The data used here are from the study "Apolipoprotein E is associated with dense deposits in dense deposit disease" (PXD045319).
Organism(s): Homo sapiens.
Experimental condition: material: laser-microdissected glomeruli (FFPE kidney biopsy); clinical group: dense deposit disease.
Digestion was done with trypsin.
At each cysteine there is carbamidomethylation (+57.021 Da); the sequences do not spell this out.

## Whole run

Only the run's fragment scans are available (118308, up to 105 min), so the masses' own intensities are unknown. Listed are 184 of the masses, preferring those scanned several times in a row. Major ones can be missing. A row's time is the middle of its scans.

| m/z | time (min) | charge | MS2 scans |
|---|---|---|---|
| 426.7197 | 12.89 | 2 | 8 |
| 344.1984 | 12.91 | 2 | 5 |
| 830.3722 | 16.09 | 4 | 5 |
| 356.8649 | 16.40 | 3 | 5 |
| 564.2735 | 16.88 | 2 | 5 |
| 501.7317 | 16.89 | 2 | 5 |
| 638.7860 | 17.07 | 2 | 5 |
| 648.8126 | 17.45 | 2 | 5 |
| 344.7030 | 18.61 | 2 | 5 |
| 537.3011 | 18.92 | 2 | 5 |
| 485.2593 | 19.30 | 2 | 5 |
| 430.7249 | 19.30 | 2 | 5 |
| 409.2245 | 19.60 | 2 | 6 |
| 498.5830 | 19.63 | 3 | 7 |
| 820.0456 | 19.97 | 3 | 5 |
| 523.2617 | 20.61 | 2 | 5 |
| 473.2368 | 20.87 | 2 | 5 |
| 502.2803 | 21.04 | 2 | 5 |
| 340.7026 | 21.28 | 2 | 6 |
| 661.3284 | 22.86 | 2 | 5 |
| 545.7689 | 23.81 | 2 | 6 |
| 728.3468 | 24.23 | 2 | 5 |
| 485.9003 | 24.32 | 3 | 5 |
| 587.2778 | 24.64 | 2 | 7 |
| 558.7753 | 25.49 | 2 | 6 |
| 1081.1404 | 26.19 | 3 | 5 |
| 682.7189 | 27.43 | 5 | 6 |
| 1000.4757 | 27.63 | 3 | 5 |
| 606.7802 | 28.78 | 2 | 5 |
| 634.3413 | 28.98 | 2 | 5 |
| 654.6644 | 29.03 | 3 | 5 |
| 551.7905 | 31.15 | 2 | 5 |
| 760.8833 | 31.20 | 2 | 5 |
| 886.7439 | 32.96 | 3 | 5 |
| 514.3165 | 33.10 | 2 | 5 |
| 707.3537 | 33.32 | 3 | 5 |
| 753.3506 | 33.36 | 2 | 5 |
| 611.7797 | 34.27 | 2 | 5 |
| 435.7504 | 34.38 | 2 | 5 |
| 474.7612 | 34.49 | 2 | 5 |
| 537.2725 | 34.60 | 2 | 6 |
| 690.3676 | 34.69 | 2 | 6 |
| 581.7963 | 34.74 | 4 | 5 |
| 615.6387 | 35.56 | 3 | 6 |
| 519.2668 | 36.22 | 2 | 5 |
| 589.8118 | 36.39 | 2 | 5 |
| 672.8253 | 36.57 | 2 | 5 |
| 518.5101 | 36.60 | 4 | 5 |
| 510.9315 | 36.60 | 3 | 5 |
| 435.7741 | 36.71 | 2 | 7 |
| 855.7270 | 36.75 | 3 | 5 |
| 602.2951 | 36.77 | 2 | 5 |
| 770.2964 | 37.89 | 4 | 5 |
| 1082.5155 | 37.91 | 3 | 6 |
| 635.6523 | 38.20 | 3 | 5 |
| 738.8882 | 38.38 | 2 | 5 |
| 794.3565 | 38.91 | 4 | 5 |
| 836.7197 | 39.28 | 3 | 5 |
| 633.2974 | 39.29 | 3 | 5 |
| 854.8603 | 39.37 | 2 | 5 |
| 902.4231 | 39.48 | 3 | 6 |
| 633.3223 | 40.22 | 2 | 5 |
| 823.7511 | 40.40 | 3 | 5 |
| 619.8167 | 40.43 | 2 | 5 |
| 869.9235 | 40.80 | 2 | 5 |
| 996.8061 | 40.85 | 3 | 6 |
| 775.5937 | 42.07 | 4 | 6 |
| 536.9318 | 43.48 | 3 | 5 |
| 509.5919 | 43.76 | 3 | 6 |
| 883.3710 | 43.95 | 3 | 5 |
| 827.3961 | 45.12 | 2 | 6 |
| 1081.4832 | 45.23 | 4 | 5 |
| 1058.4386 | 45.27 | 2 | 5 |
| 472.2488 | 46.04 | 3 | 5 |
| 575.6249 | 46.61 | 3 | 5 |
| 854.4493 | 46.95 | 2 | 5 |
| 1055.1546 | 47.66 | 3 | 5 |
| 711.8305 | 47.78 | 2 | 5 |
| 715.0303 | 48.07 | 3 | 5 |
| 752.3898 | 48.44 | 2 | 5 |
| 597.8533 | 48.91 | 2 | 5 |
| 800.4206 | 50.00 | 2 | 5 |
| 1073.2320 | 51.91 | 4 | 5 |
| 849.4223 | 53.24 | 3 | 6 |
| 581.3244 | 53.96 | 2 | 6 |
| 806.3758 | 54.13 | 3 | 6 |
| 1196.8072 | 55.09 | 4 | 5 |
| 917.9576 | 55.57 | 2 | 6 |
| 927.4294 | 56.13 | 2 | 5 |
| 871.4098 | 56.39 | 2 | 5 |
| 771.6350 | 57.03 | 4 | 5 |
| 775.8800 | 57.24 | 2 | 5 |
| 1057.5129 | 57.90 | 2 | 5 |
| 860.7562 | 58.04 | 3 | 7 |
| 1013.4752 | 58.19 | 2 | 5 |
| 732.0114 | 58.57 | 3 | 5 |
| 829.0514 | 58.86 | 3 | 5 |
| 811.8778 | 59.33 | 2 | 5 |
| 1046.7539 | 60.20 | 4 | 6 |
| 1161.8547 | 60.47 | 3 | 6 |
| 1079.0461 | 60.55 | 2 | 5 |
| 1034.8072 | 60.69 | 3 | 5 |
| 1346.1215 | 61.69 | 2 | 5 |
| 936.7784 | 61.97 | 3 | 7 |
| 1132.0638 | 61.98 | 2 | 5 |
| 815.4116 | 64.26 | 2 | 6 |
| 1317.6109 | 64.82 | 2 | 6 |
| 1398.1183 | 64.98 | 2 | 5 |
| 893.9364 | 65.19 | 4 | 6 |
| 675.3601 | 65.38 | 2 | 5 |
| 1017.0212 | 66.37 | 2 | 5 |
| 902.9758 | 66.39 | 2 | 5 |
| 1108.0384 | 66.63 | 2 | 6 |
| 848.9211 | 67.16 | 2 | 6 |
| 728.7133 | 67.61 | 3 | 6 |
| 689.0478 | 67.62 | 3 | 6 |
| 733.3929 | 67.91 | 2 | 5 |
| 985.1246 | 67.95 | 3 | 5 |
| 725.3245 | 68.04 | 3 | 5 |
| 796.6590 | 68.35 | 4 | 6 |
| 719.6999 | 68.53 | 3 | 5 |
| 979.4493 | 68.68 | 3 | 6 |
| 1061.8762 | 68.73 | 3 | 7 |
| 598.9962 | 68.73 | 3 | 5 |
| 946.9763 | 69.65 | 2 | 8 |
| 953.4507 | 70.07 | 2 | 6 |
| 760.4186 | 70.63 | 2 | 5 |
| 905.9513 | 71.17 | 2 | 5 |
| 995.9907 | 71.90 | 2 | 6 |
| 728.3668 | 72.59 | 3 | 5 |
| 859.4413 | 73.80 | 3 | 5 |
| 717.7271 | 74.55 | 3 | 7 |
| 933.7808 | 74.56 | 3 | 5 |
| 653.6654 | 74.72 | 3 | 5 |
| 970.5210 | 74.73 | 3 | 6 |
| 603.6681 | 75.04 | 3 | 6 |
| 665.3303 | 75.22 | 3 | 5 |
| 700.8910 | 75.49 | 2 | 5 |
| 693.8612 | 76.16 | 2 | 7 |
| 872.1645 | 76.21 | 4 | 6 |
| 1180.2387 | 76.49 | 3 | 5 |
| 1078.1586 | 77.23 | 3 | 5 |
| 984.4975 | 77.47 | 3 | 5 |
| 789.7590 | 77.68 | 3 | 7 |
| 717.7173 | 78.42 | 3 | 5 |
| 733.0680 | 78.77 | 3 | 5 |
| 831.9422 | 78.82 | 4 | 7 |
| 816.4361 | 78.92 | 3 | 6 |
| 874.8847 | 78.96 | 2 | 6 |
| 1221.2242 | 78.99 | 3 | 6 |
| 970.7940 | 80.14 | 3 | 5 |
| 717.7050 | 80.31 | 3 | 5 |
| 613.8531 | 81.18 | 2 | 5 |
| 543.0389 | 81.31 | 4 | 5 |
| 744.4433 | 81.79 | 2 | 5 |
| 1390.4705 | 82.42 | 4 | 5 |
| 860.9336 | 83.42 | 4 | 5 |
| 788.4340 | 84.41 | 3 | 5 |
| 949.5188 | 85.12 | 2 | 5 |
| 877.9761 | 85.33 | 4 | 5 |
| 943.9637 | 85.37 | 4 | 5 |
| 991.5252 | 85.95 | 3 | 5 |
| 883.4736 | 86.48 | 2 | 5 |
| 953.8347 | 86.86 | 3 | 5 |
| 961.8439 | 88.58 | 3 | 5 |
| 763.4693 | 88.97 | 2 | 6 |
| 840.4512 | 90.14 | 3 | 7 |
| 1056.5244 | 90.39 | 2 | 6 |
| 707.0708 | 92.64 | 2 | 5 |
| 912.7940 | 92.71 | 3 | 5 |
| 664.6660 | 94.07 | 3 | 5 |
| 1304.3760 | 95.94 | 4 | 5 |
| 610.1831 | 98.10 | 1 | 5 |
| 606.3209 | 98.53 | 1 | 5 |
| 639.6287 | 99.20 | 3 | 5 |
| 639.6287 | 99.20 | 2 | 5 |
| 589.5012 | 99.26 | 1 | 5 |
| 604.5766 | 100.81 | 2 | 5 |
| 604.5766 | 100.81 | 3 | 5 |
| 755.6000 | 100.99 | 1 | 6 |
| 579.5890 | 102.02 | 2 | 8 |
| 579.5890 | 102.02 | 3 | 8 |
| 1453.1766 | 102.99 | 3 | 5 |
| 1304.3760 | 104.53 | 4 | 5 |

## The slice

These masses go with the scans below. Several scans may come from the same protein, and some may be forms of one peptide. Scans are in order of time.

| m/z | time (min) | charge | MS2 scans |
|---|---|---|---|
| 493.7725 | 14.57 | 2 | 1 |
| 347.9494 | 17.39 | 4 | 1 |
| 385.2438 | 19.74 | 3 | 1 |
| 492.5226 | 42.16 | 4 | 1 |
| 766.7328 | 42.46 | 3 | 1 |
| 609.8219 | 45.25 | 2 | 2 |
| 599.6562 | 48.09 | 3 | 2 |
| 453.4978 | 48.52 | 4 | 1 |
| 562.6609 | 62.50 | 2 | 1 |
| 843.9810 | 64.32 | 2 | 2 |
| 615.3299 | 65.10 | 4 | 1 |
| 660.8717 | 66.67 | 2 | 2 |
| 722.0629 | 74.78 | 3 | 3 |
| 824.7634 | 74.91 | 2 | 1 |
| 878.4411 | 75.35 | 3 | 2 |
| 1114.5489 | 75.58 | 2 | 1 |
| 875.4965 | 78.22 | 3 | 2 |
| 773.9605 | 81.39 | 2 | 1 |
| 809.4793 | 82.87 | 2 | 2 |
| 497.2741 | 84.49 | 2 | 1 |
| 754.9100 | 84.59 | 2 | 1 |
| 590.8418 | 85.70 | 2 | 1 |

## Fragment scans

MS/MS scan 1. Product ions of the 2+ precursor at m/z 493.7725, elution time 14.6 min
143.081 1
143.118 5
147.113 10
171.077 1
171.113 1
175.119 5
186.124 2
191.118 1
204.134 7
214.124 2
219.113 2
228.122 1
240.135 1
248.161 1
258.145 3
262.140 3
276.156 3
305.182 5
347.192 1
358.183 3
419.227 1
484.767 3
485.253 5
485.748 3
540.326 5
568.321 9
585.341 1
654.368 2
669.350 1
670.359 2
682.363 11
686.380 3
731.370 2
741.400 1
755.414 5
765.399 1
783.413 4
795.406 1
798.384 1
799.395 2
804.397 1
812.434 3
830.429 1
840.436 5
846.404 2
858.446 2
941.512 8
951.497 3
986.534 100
Putative peptide: RGGSPLNTGK, confident
From: Collagen alpha-3(VI) chain (COL6A3, P12111)
Peak identities:
y1: 147.113
y2-H2O: 186.124
y2: 204.134
b5^2: 228.122
y5-NH3^2: 258.145
y3: 305.182
b4: 358.183
y4: 419.227
p-H2O^2: 484.767
a6: 540.326
b6: 568.321
a7: 654.368
b7: 682.363
a8: 755.414
b8-H2O: 765.399
b8: 783.413
y9-H2O: 812.434
b9: 840.436
p: 986.534

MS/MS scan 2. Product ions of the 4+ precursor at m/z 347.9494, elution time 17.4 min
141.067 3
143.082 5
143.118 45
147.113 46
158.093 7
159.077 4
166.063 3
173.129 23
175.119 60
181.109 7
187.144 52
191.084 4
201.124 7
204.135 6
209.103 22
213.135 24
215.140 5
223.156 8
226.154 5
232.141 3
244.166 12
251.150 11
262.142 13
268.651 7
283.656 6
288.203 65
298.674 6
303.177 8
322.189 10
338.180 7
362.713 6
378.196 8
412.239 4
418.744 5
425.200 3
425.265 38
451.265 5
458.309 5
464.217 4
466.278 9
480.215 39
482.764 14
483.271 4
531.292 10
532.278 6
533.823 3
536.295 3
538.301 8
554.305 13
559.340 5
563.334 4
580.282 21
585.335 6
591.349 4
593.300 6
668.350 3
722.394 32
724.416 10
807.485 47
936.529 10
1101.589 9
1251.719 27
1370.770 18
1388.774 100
Putative peptide: HANTK(+14.02)VGLEHLR, probable
From: Collagen alpha-3(VI) chain (COL6A3, P12111)
Peak identities:
y1-NH3: 158.093
y1: 175.119
a2: 181.109
b2: 209.103
y3^2: 213.135
y4-H2O^2: 268.651
b5^2: 283.656
y2: 288.203
y6^2: 362.713
y7^2: 412.239
y3: 425.265
b9^2: 482.764
y9^2: 533.823
y4-H2O: 536.295
y4: 554.305
b7: 722.394
y6: 724.416
b10: 1101.589
y11: 1251.719
p: 1388.774

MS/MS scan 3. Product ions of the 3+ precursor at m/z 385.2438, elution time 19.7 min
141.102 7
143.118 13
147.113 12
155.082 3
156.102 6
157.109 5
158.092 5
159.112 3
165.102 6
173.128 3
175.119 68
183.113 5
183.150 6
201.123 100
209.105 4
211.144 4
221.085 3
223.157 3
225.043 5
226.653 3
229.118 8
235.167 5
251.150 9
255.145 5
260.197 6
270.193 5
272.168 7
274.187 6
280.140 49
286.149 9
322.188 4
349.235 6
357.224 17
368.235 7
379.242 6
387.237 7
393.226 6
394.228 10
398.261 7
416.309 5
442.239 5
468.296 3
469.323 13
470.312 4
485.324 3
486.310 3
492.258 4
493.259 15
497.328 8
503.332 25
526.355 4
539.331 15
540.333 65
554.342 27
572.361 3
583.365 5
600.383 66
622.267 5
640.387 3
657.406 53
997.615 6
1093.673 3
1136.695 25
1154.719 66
Putative peptide: RLNIGPSK(+14.02)VR, probable
From: Collagen alpha-3(VI) chain (COL6A3, P12111)
Peak identities:
y1-H2O: 157.109
y1-NH3: 158.092
y1: 175.119
b2: 270.193
y2: 274.187
p-H2O^3: 379.242
y4-H2O: 485.324
y4: 503.332
b5: 554.342
y5: 600.383
y6: 657.406
y9: 997.615

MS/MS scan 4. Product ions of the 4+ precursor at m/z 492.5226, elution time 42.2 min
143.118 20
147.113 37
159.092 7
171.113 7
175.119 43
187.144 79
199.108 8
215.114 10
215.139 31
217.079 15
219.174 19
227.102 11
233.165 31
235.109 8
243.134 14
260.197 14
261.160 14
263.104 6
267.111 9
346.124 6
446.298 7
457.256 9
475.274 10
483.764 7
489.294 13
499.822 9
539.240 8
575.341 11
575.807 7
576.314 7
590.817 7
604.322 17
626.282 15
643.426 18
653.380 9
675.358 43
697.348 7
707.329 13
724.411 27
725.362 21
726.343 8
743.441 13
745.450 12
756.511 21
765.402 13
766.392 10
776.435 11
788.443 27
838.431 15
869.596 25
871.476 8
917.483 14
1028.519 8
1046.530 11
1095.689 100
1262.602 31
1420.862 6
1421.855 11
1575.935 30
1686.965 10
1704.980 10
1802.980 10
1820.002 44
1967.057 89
Putative peptide: FDEHQSKPEILNLVK(+14.02)R, probable
From: Collagen alpha-3(VI) chain (COL6A3, P12111)
Peak identities:
y1: 175.119
a2: 235.109
b2: 263.104
y8^2: 499.822
y5: 643.426
y6: 756.511
y7: 869.596
y9: 1095.689
y12-H2O: 1420.862
y12-NH3: 1421.855
y13: 1575.935
y14-H2O: 1686.965
y14: 1704.980
y15-NH3: 1802.980
y15: 1820.002

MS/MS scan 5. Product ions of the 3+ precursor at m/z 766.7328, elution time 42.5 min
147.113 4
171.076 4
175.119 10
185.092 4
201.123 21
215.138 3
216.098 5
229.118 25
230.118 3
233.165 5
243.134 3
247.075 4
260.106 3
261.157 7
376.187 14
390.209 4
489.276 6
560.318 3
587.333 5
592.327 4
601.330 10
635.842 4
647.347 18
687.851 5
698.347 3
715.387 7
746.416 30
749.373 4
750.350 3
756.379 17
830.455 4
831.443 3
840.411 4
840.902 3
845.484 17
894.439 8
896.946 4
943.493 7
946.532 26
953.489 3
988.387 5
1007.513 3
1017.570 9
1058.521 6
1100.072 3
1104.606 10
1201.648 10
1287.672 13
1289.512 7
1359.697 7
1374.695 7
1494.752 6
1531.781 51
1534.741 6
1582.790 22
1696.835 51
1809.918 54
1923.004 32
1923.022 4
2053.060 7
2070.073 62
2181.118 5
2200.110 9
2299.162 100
Putative peptide: VEFLLNAHSSK(+14.02)DEVQNAVQR, probable
From: Collagen alpha-3(VI) chain (COL6A3, P12111)
Peak identities:
y1: 175.119
a2: 201.123
b2: 229.118
b3: 376.187
y12^2: 687.851
y6: 715.387
y13^2: 756.379
y15-NH3^2: 840.411
y16-NH3^2: 896.946
y8: 943.493
y17-NH3^2: 953.489
y9: 1058.521
y11: 1287.672
y12: 1374.695
y14: 1582.790
y15: 1696.835
y16: 1809.918
y17: 1923.004
y18-NH3: 2053.060
y18: 2070.073
y19-H2O: 2181.118

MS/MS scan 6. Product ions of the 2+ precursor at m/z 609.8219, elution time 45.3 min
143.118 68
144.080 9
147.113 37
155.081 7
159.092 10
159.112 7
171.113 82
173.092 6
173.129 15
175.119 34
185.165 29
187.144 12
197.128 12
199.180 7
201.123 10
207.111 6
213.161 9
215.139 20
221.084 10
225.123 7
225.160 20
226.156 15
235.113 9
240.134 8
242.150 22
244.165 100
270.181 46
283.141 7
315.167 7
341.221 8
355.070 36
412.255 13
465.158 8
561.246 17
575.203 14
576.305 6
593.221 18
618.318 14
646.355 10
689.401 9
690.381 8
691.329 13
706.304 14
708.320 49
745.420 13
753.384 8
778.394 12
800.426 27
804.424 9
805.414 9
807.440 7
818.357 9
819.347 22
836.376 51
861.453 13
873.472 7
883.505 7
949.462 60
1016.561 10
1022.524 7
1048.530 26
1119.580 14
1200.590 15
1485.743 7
Putative peptide: VAVIQFSDDPK, confident
From: Collagen alpha-3(VI) chain (COL6A3, P12111)
Peak identities:
a2: 143.118
y1: 147.113
b2: 171.113
int(VI-CO): 185.165
int(VI): 213.161
y2-H2O: 226.156
int(IQ): 242.150
y2: 244.165
b3: 270.181
int(VIQ): 341.221
int(AVIQ): 412.255
int(FSDD): 465.158
y5: 561.246
y6: 708.320
b7: 745.420
y7-NH3: 819.347
y7: 836.376
y8: 949.462
y9: 1048.530

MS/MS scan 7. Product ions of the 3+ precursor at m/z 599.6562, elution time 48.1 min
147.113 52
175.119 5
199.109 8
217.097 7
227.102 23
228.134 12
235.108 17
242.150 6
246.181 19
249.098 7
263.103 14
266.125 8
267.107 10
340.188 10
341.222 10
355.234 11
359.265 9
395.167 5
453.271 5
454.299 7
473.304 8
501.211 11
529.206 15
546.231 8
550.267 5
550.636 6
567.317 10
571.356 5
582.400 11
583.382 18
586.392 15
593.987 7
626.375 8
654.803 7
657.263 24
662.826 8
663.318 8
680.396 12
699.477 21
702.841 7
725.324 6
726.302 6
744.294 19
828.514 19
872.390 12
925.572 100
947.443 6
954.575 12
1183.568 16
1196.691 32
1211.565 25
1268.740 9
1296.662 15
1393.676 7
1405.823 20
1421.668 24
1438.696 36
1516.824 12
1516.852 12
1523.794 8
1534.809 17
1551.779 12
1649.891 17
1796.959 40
Relative to scan 4, this peptide measures about 170.11 Da lighter. Recurring here: that scan's b2. Moved by the same mass: scan 4's y5 to 473.304 (y4 here), y6 to 586.392 (y5 here), y7 to 699.477 (y6 here), y9 to 925.572 (y8 here), y13 to 1405.823 (y12 here).
Putative peptide: FDEHQSKPEILNLVK, confident
From: Collagen alpha-3(VI) chain (COL6A3, P12111)
Peak identities:
y1: 147.113
int(PE-CO): 199.109
int(PE): 227.102
int(LN): 228.134
a2: 235.108
y2: 246.181
int(EH-H2O): 249.098
b2: 263.103
int(HQ): 266.125
int(EH): 267.107
int(PEI): 340.188
y3: 359.265
int(EHQ): 395.167
int(PEIL): 453.271
int(ILNL): 454.299
y4: 473.304
a4: 501.211
b4: 529.206
y14^3: 550.636
int(PEILN): 567.317
y5: 586.392
b5: 657.263
b11^2: 662.826
int(PEILNL): 680.396
y6: 699.477
b6: 744.294
y7: 828.514
b7: 872.390
y8: 925.572
a10: 1183.568
b10: 1211.565
y12: 1405.823
b12-NH3: 1421.668
b12: 1438.696
y13-H2O: 1516.852
a13: 1523.794
b13: 1551.779
y14: 1649.891
p: 1796.959

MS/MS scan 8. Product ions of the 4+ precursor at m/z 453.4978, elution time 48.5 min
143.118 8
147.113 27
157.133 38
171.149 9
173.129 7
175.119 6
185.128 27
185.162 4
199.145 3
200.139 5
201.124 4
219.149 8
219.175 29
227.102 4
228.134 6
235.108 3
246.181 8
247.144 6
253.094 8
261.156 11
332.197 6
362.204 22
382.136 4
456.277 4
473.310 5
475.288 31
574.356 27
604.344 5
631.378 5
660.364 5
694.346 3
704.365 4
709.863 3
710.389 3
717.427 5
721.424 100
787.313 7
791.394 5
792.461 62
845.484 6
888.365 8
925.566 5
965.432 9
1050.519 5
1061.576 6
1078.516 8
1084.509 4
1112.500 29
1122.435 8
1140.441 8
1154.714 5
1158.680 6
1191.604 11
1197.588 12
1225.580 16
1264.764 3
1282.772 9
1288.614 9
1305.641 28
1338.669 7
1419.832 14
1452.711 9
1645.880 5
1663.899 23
Against scan 7, this peptide measures about 14.02 Da heavier. Recurring here: that scan's y1, y2, y4 and y8. Shifted by that mass: that scan's b10 to 1225.580, b12 to 1452.711, y12 to 1419.832, y14 to 1663.899.
Putative peptide: FDEHQSK(+14.02)PEILNLVK, probable
From: Collagen alpha-3(VI) chain (COL6A3, P12111)
Peak identities:
y1: 147.113
a2: 235.108
y2: 246.181
int(DEH): 382.136
y4-NH3: 456.277
y4: 473.310
y8: 925.566
a9: 1084.509
b9: 1112.500
y10: 1154.714
a10: 1197.588
b10: 1225.580
y11-H2O: 1264.764
y11: 1282.772
b11: 1338.669
y12: 1419.832
b12: 1452.711
y14-H2O: 1645.880
y14: 1663.899

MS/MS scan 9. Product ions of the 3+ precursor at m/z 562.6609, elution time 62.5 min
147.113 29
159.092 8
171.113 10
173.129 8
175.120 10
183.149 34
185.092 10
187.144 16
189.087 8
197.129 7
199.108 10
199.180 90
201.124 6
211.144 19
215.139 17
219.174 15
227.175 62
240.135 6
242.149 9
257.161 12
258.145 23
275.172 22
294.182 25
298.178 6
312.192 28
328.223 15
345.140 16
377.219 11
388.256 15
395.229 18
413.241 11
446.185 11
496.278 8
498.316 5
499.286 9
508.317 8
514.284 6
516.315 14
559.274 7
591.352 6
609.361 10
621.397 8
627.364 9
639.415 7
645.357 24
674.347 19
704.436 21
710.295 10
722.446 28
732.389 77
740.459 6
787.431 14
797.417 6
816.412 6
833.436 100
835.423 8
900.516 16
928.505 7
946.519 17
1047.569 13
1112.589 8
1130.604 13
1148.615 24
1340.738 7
Putative peptide: LLTPITTLTSEQIQK, confident
From: Collagen alpha-3(VI) chain (COL6A3, P12111)
Peak identities:
y1: 147.113
int(TP-CO): 171.113
int(PI-CO): 183.149
int(LT-CO): 187.144
int(TS): 189.087
int(LT-H2O): 197.129
int(TP): 199.108
a2: 199.180
int(PI): 211.144
int(LT): 215.139
b2: 227.175
int(QI): 242.149
y2-H2O: 257.161
y2-NH3: 258.145
y2: 275.172
int(LTP-H2O): 294.182
int(LTP): 312.192
b3: 328.223
int(SEQ): 345.140
y3: 388.256
int(TPIT): 413.241
y4-NH3: 499.286
y4: 516.315
b6-H2O: 621.397
b6: 639.415
y5: 645.357
b7-H2O: 722.446
y6: 732.389
b7: 740.459
y7-NH3: 816.412
y7: 833.436
y8-H2O: 928.505
y8: 946.519
y9: 1047.569
y10-H2O: 1130.604
y10: 1148.615
y12-H2O: 1340.738

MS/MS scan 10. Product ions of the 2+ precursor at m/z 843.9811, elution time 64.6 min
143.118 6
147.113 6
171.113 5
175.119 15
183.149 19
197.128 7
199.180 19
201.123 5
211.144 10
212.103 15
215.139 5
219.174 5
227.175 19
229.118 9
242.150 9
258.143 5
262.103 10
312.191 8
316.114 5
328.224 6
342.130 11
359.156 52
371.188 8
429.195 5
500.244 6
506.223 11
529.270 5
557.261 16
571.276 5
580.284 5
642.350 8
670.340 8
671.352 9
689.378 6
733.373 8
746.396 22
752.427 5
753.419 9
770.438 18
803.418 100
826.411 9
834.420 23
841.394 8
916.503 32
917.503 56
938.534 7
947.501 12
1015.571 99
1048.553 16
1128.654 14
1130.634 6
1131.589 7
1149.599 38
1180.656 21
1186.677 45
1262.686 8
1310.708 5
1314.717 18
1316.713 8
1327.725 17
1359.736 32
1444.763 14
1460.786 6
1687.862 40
Against scan 9, this peptide measures about 0.99 Da heavier. Shared peaks include that scan's b2, b3 and y1. Shifted by that mass: that scan's y6 to 733.373, y7 to 834.420, y8 to 947.501, y9 to 1048.553, y10 to 1149.599.
Putative peptide: LLTPITTLTSEQIQ(+0.98)K, likely; alternatively LLTPITTLTSEQ(+0.98)IQK, unlikely
The fragments leave the site open.
From: Collagen alpha-3(VI) chain (COL6A3, P12111)
Peak identities (first sequence):
y1: 147.113
a2: 199.180
b2: 227.175
y2-H2O: 258.143
b3: 328.224
y6: 733.373
y7: 834.420
y8: 947.501
y9: 1048.553
y10-H2O: 1131.589
y10: 1149.599
y11: 1262.686
y12: 1359.736
y13: 1460.786

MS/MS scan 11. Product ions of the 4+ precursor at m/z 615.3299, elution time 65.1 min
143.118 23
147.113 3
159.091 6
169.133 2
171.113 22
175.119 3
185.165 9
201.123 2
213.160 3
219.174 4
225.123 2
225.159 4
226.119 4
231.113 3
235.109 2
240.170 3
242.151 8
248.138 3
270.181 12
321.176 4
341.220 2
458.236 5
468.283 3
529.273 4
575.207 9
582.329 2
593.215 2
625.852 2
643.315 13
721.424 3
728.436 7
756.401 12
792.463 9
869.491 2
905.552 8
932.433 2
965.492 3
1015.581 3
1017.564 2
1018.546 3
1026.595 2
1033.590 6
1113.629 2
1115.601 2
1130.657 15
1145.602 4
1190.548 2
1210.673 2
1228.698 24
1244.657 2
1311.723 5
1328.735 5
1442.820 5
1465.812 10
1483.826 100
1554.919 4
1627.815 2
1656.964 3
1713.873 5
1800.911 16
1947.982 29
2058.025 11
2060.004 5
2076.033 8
Compared with scan 6, the neutral mass is about 1239.66 Da heavier. Shared peaks include that scan's b2, b3 and y1. Shifted by that mass: that scan's y2 to 1483.826 (y13 here), y5 to 1800.911 (y16 here), y6 to 1947.982 (y17 here), y7 to 2076.033 (y18 here).
Putative peptide: VAVIQFSDDPK(+14.02)VEFLLNAHSSK, likely
From: Collagen alpha-3(VI) chain (COL6A3, P12111), if the peptide is right
Peak identities:
a2: 143.118
y1: 147.113
b2: 171.113
int(VI-CO): 185.165
int(VI): 213.160
int(FS): 235.109
int(PK(+14.02)): 240.170
int(IQ): 242.151
b3: 270.181
y3: 321.176
int(VIQ): 341.220
y4: 458.236
int(PK(+14.02)VE): 468.283
y5: 529.273
y6: 643.315
int(PK(+14.02)VEFL): 728.436
y7: 756.401
y8: 869.491
y17-H2O^2: 965.492
y10: 1145.602
y11: 1244.657
y13-H2O: 1465.812
y13: 1483.826
y15: 1713.873
y16: 1800.911
y17: 1947.982
y18-H2O: 2058.025
y18: 2076.033

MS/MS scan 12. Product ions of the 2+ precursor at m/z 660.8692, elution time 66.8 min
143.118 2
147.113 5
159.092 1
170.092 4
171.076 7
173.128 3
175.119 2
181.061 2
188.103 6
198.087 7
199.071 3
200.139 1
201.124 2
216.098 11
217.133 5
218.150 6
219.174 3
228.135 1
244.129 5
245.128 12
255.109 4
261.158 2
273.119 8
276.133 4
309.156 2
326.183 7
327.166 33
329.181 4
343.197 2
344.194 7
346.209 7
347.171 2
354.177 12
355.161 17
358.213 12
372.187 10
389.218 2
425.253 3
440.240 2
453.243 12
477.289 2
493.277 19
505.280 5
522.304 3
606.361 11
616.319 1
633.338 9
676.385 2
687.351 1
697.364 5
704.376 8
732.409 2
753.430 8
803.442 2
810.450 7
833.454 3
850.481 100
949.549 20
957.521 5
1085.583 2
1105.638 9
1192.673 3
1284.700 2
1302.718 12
Putative peptide: QSGVVPFIFQAK, confident
From: Collagen alpha-3(VI) chain (COL6A3, P12111)
Peak identities:
y1: 147.113
a2: 188.103
b2-H2O: 198.087
b2-NH3: 199.071
y2-H2O: 200.139
y2-NH3: 201.124
b2: 216.098
int(PF-CO): 217.133
y2: 218.150
int(SGV): 244.129
int(PF): 245.128
b3-H2O: 255.109
int(FI): 261.158
b3: 273.119
int(FQ): 276.133
y3-NH3: 329.181
int(SGVV): 343.197
a4: 344.194
y3: 346.209
int(FQA): 347.171
b4-H2O: 354.177
b4-NH3: 355.161
int(PFI): 358.213
b4: 372.187
int(IFQ): 389.218
b5-H2O: 453.243
y4: 493.277
int(PFIF): 505.280
y5: 606.361
int(PFIFQ): 633.338
b7-H2O: 697.364
int(PFIFQA): 704.376
y6: 753.430
b8-H2O: 810.450
y7-NH3: 833.454
y7: 850.481
y8: 949.549
b9-H2O: 957.521
b10-H2O: 1085.583
y10: 1105.638
y11: 1192.673

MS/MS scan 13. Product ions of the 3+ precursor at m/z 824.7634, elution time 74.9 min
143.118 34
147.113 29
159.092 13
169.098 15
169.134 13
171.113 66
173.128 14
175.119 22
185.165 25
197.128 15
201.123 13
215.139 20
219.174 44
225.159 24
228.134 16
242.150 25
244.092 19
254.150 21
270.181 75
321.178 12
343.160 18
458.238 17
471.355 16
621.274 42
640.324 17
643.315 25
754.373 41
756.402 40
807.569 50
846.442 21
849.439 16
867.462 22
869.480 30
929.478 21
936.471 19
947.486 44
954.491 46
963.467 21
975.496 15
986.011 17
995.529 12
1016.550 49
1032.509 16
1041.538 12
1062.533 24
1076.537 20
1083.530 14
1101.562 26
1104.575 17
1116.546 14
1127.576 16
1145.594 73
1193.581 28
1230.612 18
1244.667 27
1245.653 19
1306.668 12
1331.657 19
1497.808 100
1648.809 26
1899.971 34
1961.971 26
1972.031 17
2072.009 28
Relative to scan 6, the neutral mass is about 1253.64 Da heavier. The peaks in common include that scan's b2, b3 and y1. Moved by the same mass: that scan's y2 to 1497.808 (y13 here), y6 to 1961.971 (y17 here).
Putative peptide: VAVIQFSDDPK(+27.99)VEFLLNAHSSK, probable
From: Collagen alpha-3(VI) chain (COL6A3, P12111)
Peak identities:
a2: 143.118
y1: 147.113
b2: 171.113
int(LN): 228.134
int(IQ): 242.150
int(PK(+27.99)): 254.150
b3: 270.181
y3: 321.178
y4: 458.238
y6: 643.315
y7: 756.402
y8: 869.480
y9: 1016.550
y10-H2O: 1127.576
y10: 1145.594
y11: 1244.667
y13: 1497.808
y17: 1961.971
y18-H2O: 2072.009

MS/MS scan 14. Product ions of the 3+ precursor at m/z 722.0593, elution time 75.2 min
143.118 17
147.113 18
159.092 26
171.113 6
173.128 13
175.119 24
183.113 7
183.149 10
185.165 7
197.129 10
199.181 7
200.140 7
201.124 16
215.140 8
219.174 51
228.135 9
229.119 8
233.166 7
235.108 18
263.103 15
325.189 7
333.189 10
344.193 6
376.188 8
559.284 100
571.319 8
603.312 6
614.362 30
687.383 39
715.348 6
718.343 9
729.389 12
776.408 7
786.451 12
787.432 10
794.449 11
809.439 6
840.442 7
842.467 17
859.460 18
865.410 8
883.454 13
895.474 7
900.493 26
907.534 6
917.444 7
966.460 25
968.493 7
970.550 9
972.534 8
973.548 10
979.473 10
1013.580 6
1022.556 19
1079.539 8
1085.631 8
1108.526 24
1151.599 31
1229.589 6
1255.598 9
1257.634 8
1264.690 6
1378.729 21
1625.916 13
Putative peptide: DFLYK(+14.02)IIDELNVKPEGTR, probable
From: Collagen alpha-3(VI) chain (COL6A3, P12111)
Peak identities:
y1: 175.119
int(LN-CO): 200.140
int(ID-CO): 201.124
int(LN): 228.135
int(ID): 229.119
a2: 235.108
b2: 263.103
y3: 333.189
y6^2: 344.193
b3: 376.188
y5: 559.284
y6: 687.383
y7: 786.451
b6: 794.449
y8-NH3: 883.454
y8: 900.493
b7: 907.534
y9: 1013.580
b8: 1022.556
b9: 1151.599
y11: 1257.634
b10: 1264.690
b11: 1378.729
y14: 1625.916

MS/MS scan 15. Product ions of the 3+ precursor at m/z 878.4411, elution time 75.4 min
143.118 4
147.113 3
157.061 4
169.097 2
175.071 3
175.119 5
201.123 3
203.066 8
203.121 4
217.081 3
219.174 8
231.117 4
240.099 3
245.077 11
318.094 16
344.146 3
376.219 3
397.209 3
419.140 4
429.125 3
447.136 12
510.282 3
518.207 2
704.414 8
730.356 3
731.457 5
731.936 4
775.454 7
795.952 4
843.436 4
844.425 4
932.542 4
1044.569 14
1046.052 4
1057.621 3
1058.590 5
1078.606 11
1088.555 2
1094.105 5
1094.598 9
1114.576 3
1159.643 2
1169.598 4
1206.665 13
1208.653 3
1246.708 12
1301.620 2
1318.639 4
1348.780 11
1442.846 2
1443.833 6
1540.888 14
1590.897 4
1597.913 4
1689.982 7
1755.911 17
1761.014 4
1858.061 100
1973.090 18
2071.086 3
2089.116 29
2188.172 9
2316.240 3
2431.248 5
Putative peptide: SDDEVDDPAVELK(+14.02)QFGVAPFTIAR, probable
From: Collagen alpha-3(VI) chain (COL6A3, P12111)
Peak identities:
int(PA): 169.097
a2: 175.071
y1: 175.119
b2: 203.066
int(DE-CO): 217.081
int(DE): 245.077
b3: 318.094
int(DEV): 344.146
int(PAVE): 397.209
a4: 419.140
b4-H2O: 429.125
b4: 447.136
y6: 704.414
y7: 775.454
y14^2: 795.952
y19^2: 1044.569
y10: 1078.606
y20^2: 1094.105
y20^2 isotope: 1094.598
y11: 1206.665
y12: 1348.780
y13-H2O: 1443.833
y14: 1590.897
y15: 1689.982
y16: 1761.014
y17: 1858.061
y18: 1973.090
y19-NH3: 2071.086
y21: 2316.240
y22: 2431.248

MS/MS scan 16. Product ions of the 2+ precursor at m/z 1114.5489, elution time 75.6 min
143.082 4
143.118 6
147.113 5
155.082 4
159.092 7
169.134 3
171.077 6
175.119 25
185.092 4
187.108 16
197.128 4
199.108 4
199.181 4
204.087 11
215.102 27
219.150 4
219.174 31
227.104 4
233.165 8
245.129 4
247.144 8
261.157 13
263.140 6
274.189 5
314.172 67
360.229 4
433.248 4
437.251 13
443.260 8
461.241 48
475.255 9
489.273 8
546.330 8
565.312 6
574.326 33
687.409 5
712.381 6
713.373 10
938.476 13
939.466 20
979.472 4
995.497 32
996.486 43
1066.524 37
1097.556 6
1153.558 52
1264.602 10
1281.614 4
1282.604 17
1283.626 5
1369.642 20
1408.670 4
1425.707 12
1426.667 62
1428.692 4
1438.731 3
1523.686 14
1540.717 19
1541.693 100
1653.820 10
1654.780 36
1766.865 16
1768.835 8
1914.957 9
Putative peptide: DVVFLIDGSQ(+0.98)SAGPEFQYVR, confident
From: Collagen alpha-3(VI) chain (COL6A3, P12111)
Peak identities:
int(GP): 155.082
y1: 175.119
a2: 187.108
int(PE-CO): 199.108
b2: 215.102
int(VF-CO): 219.150
int(PE): 227.104
int(VF): 247.144
int(YV): 263.140
y2: 274.189
b3: 314.172
int(VFL): 360.229
a4: 433.248
y3: 437.251
b4: 461.241
int(FLID): 489.273
a5: 546.330
y4: 565.312
b5: 574.326
b6: 687.409
y5: 712.381
y7: 938.476
y8: 995.497
y9: 1066.524
y10: 1153.558
y11-H2O: 1264.602
y11: 1282.604
y12: 1369.642
y13: 1426.667
y14-H2O: 1523.686
y14: 1541.693
y15: 1654.780

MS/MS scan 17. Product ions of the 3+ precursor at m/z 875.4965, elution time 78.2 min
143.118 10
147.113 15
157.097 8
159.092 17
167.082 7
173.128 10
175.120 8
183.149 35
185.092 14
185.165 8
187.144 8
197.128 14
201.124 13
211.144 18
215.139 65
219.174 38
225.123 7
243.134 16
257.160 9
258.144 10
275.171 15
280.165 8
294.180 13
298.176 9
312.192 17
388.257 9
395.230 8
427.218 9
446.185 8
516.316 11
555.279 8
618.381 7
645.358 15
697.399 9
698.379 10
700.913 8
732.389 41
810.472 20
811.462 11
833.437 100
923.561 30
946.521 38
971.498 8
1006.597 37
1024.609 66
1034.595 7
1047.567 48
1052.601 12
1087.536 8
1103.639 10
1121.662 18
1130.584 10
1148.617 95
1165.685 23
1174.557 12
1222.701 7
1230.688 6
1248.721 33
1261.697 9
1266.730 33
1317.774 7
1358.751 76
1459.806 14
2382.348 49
Compared with scan 9, this peptide measures about 938.51 Da heavier. Recurring here: scan 9's y3, y4, y5, y6, y7, y8, y9 and y10. Shifted by that mass: scan 9's b2 to 1165.685 (b10 here), b3 to 1266.730 (b11 here).
Putative peptide: ELPSLEQK(+14.02)LLTPITTLTSEQIQK, likely; alternatively ELPSLE(+14.02)QKLLTPITTLTSEQIQK, unlikely
The fragments leave the site open.
From: Collagen alpha-3(VI) chain (COL6A3, P12111)
Peak identities (first sequence):
y1: 147.113
int(PS-CO): 157.097
int(PS-H2O): 167.082
int(SL-CO): 173.128
int(LP-CO): 183.149
int(PS): 185.092
int(SL): 201.124
int(LP): 211.144
a2: 215.139
b2-H2O: 225.123
b2: 243.134
y2-H2O: 257.160
y2-NH3: 258.144
y2: 275.171
int(LPS-H2O): 280.165
int(LPS): 298.176
a3: 312.192
y3: 388.257
b4: 427.218
int(TSEQ): 446.185
y4: 516.316
int(PSLEQ): 555.279
y5: 645.358
y6: 732.389
y7: 833.437
y8: 946.521
a9: 1024.609
b9-H2O: 1034.595
y9: 1047.567
b9: 1052.601
y10: 1148.617
b10: 1165.685
b22-H2O^2: 1230.688
b11-H2O: 1248.721
y11: 1261.697
b11: 1266.730
y12: 1358.751
y13: 1459.806
y21: 2382.348

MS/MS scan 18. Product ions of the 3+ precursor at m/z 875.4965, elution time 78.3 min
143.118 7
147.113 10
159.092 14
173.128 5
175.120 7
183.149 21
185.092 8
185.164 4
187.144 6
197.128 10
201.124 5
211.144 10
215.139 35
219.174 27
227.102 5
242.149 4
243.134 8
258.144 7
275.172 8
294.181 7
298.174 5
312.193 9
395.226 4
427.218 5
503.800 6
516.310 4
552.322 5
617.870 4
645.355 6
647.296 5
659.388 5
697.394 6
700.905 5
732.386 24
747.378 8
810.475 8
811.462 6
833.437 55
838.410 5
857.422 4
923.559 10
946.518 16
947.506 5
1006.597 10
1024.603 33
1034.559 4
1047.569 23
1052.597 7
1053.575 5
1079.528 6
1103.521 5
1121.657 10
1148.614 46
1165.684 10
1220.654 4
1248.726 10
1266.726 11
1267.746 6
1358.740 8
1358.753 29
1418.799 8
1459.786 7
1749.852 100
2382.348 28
Against scan 9, this peptide measures about 938.51 Da heavier. Shared peaks include that scan's y2, y4, y5, y6, y7, y8, y9 and y10. Shifted by that mass: that scan's b2 to 1165.684 (b10 here), b3 to 1266.726 (b11 here).
Putative peptide: ELPSLEQK(+14.02)LLTPITTLTSEQIQK, likely; alternatively ELPSLE(+14.02)QKLLTPITTLTSEQIQK, unlikely
The fragments leave the site open.
From: Collagen alpha-3(VI) chain (COL6A3, P12111)
Peak identities (first sequence):
y1: 147.113
int(SL-CO): 173.128
int(LP-CO): 183.149
int(PS): 185.092
int(SL): 201.124
int(LP): 211.144
a2: 215.139
int(QI): 242.149
b2: 243.134
y2-NH3: 258.144
y2: 275.172
int(LPS): 298.174
a3: 312.193
b4: 427.218
y4: 516.310
y5: 645.355
y6: 732.386
y7: 833.437
y8: 946.518
a9: 1024.603
y9: 1047.569
b9: 1052.597
y10: 1148.614
b10: 1165.684
b11-H2O: 1248.726
b11: 1266.726
y12: 1358.753
y13: 1459.786
y21: 2382.348

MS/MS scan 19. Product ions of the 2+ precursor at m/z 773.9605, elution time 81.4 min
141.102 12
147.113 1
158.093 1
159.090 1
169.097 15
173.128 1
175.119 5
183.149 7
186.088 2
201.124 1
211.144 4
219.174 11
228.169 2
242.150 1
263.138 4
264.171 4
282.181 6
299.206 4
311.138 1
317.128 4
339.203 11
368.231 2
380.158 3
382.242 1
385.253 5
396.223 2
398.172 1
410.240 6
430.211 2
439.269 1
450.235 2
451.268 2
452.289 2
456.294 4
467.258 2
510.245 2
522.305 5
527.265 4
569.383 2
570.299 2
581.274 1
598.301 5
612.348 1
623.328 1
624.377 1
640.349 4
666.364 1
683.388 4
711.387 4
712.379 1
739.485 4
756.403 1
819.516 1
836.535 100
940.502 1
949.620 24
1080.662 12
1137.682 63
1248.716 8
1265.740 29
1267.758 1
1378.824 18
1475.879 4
Putative peptide: APLQGMLPGLLAPLR, confident
From: Collagen alpha-3(VI) chain (COL6A3, P12111)
Peak identities:
a2: 141.102
y1-NH3: 158.093
b2: 169.097
y1: 175.119
int(PL-CO): 183.149
int(QG): 186.088
int(PL): 211.144
int(LQ): 242.150
b3-H2O: 264.171
b3: 282.181
int(QGM): 317.128
int(PLQ): 339.203
y3-NH3: 368.231
y3: 385.253
int(PLQG): 396.223
b4: 410.240
int(LQGM): 430.211
y4-NH3: 439.269
b5-NH3: 450.235
int(PGLLA): 452.289
y4: 456.294
b5: 467.258
int(PLQGM): 527.265
y5: 569.383
b6-NH3: 581.274
b6: 598.301
int(PLQGML): 640.349
a7: 683.388
b7: 711.387
y7: 739.485
y8-NH3: 819.516
y8: 836.535
y9: 949.620
y10: 1080.662
y11: 1137.682
y12-NH3: 1248.716
y12: 1265.740
y13: 1378.824
y14: 1475.879

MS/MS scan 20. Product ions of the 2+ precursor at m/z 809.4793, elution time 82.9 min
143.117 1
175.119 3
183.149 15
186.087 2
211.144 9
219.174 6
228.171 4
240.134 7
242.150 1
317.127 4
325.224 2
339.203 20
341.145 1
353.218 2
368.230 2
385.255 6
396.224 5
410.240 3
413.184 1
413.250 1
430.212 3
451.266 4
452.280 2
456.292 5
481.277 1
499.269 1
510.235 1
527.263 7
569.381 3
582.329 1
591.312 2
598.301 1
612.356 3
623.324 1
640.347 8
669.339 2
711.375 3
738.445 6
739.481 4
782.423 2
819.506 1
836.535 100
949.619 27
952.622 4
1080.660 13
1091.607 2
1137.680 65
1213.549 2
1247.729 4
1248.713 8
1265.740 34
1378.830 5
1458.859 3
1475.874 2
Against scan 19, this peptide measures about 71.04 Da heavier. Recurring here: that scan's y7, y8, y9, y10, y11, y12, y13 and y14. Shifted by that mass: scan 19's b2 to 240.134 (b3 here), b3 to 353.218 (b4 here), b4 to 481.277 (b5 here), b6 to 669.339 (b7 here), b7 to 782.423 (b8 here).
Putative peptide: AAPLQGMLPGLLAPLR, confident
From: Collagen alpha-3(VI) chain (COL6A3, P12111)
Peak identities:
y1: 175.119
int(PL-CO): 183.149
int(QG): 186.087
int(PL): 211.144
b3: 240.134
int(LQ): 242.150
int(QGM): 317.127
a4: 325.224
int(PLQ): 339.203
b4: 353.218
y3-NH3: 368.230
y3: 385.255
int(PLQG): 396.224
int(APLQ): 410.240
int(LQGM): 430.212
y4: 456.292
b5: 481.277
int(PLQGM): 527.263
y5: 569.381
int(PLQGML): 640.347
b7: 669.339
y14^2: 738.445
y7: 739.481
b8: 782.423
y8-NH3: 819.506
y8: 836.535
y9: 949.619
y10: 1080.660
y11: 1137.680
y12-NH3: 1248.713
y12: 1265.740
y13: 1378.830
y14-NH3: 1458.859
y14: 1475.874

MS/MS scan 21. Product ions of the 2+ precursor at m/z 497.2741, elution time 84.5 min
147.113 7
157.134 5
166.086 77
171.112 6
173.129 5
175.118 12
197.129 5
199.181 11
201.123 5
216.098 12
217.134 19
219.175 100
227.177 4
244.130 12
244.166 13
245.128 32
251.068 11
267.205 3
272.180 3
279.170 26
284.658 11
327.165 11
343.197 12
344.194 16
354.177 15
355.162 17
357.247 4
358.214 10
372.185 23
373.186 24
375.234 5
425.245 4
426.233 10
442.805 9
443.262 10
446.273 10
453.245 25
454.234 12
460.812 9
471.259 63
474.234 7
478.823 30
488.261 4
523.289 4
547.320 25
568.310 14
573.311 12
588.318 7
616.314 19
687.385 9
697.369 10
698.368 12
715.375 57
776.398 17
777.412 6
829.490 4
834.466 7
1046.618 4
Compared with scan 12, this peptide measures about 327.19 Da lighter. The peaks in common include scan 12's b2 and b4. Shifted by that mass: scan 12's y4 to 166.086 (y1 here), y5 to 279.170 (y2 here), y6 to 426.233 (y3 here), y7 to 523.289 (y4 here).
Putative peptide: QSGVVPFIF, confident
From: Collagen alpha-3(VI) chain (COL6A3, P12111)
Peak identities:
y1: 166.086
int(VP): 197.129
b2: 216.098
int(SGV): 244.130
a3: 245.128
y2: 279.170
int(SGVV): 343.197
a4: 344.194
b4-H2O: 354.177
b4-NH3: 355.162
int(PFI): 358.214
b4: 372.185
y3: 426.233
a5: 443.262
b5-H2O: 453.245
b5-NH3: 454.234
b5: 471.259
p-H2O^2: 488.261
y4: 523.289
b6: 568.310
a7: 687.385
b7-H2O: 697.369
b7: 715.375

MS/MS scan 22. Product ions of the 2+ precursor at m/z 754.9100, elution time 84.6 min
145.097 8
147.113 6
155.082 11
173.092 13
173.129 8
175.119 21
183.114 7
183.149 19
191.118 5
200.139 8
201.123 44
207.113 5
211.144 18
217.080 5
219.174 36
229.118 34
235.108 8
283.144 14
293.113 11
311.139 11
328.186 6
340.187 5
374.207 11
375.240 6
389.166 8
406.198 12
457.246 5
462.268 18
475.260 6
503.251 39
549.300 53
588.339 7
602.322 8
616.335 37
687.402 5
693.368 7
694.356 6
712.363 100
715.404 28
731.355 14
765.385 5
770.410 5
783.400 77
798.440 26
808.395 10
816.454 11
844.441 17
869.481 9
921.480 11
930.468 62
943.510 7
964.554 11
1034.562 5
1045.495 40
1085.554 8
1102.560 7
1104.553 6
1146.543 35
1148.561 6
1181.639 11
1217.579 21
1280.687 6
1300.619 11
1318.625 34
Putative peptide: DIVFLLDGSINFR, confident
From: Collagen alpha-3(VI) chain (COL6A3, P12111)
Peak identities:
y1: 175.119
a2: 201.123
b2: 229.118
b3: 328.186
b4-H2O: 457.246
b4: 475.260
b5: 588.339
y6: 693.368
b7-H2O: 798.440
y7: 808.395
b7: 816.454
y8: 921.480
y9: 1034.562
y10: 1181.639

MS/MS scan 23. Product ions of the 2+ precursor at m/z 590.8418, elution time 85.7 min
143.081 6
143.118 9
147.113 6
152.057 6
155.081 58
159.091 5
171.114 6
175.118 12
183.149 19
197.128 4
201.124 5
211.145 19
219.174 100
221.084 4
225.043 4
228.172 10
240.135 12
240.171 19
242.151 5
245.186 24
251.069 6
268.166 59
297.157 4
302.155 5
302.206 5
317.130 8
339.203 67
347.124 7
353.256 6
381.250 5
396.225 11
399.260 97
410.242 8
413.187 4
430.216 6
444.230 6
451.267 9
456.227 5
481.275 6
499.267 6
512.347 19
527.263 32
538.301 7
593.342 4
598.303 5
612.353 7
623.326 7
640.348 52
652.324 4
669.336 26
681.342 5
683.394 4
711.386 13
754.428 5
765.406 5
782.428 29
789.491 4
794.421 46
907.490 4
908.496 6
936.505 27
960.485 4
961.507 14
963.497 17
Against scan 20, this peptide measures about 437.27 Da lighter. Recurring here: scan 20's b3, b5, b7 and b8. Shifted by that mass: scan 20's y7 to 302.206 (y3 here), y8 to 399.260 (y4 here), y9 to 512.347 (y5 here).
Putative peptide: AAPLQGMLPGLL, confident
From: Collagen alpha-3(VI) chain (COL6A3, P12111)
Peak identities:
b2: 143.081
b3: 240.135
y2: 245.186
int(LPG): 268.166
int(GML): 302.155
y3: 302.206
int(QGM): 317.130
int(PLQ): 339.203
y4-H2O: 381.250
int(PLQG): 396.225
y4: 399.260
int(APLQ): 410.242
int(LQGM): 430.216
b5: 481.275
y5: 512.347
int(PLQGM): 527.263
b6: 538.301
int(PLQGML): 640.348
b7-NH3: 652.324
b7: 669.336
a8: 754.428
b8-NH3: 765.406
b8: 782.428
b10: 936.505

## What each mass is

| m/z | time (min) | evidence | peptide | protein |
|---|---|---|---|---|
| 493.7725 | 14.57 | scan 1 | RGGSPLNTGK | COL6A3 |
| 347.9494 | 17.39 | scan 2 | HANTK(+14.02)VGLEHLR | COL6A3 |
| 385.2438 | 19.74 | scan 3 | RLNIGPSK(+14.02)VR | COL6A3 |
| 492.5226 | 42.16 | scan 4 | FDEHQSKPEILNLVK(+14.02)R | COL6A3 |
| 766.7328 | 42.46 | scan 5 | VEFLLNAHSSK(+14.02)DEVQNAVQR | COL6A3 |
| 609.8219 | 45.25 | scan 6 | VAVIQFSDDPK | COL6A3 |
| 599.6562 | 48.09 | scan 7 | FDEHQSKPEILNLVK | COL6A3 |
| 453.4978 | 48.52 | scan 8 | FDEHQSK(+14.02)PEILNLVK | COL6A3 |
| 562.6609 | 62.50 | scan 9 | LLTPITTLTSEQIQK | COL6A3 |
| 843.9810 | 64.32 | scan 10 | LLTPITTLTSEQIQ(+0.98)K (site uncertain) | COL6A3 |
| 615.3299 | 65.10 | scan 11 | VAVIQFSDDPK(+14.02)VEFLLNAHSSK (uncertain) | COL6A3, if the peptide is right |
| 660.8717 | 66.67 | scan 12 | QSGVVPFIFQAK | COL6A3 |
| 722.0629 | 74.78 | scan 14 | DFLYK(+14.02)IIDELNVKPEGTR | COL6A3 |
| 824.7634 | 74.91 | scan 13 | VAVIQFSDDPK(+27.99)VEFLLNAHSSK | COL6A3 |
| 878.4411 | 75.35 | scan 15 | SDDEVDDPAVELK(+14.02)QFGVAPFTIAR | COL6A3 |
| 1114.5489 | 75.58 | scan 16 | DVVFLIDGSQ(+0.98)SAGPEFQYVR | COL6A3 |
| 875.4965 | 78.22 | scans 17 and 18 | ELPSLEQK(+14.02)LLTPITTLTSEQIQK (site uncertain) | COL6A3 |
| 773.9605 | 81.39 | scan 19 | APLQGMLPGLLAPLR | COL6A3 |
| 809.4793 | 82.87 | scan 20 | AAPLQGMLPGLLAPLR | COL6A3 |
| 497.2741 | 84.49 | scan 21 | QSGVVPFIF | COL6A3 |
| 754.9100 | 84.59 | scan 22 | DIVFLLDGSINFR | COL6A3 |
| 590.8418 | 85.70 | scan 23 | AAPLQGMLPGLL | COL6A3 |

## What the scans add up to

- Scans 1, 2, 3, 4, 5, 6, 7, 8, 9, 10, 12, 13, 14, 15, 16, 17, 18, 19, 20, 21, 22 and 23: 19 peptides of Collagen alpha-3(VI) chain (COL6A3, P12111). These scans cover residues 610-625, 857-874, 890-905, 965-976, 1233-1252, 1271-1301, 1348-1371, 1396-1418, 1465-1474, 1509-1518, 1639-1651 and 1716-1727 of its 3177 residues. Scan 11 may belong here too.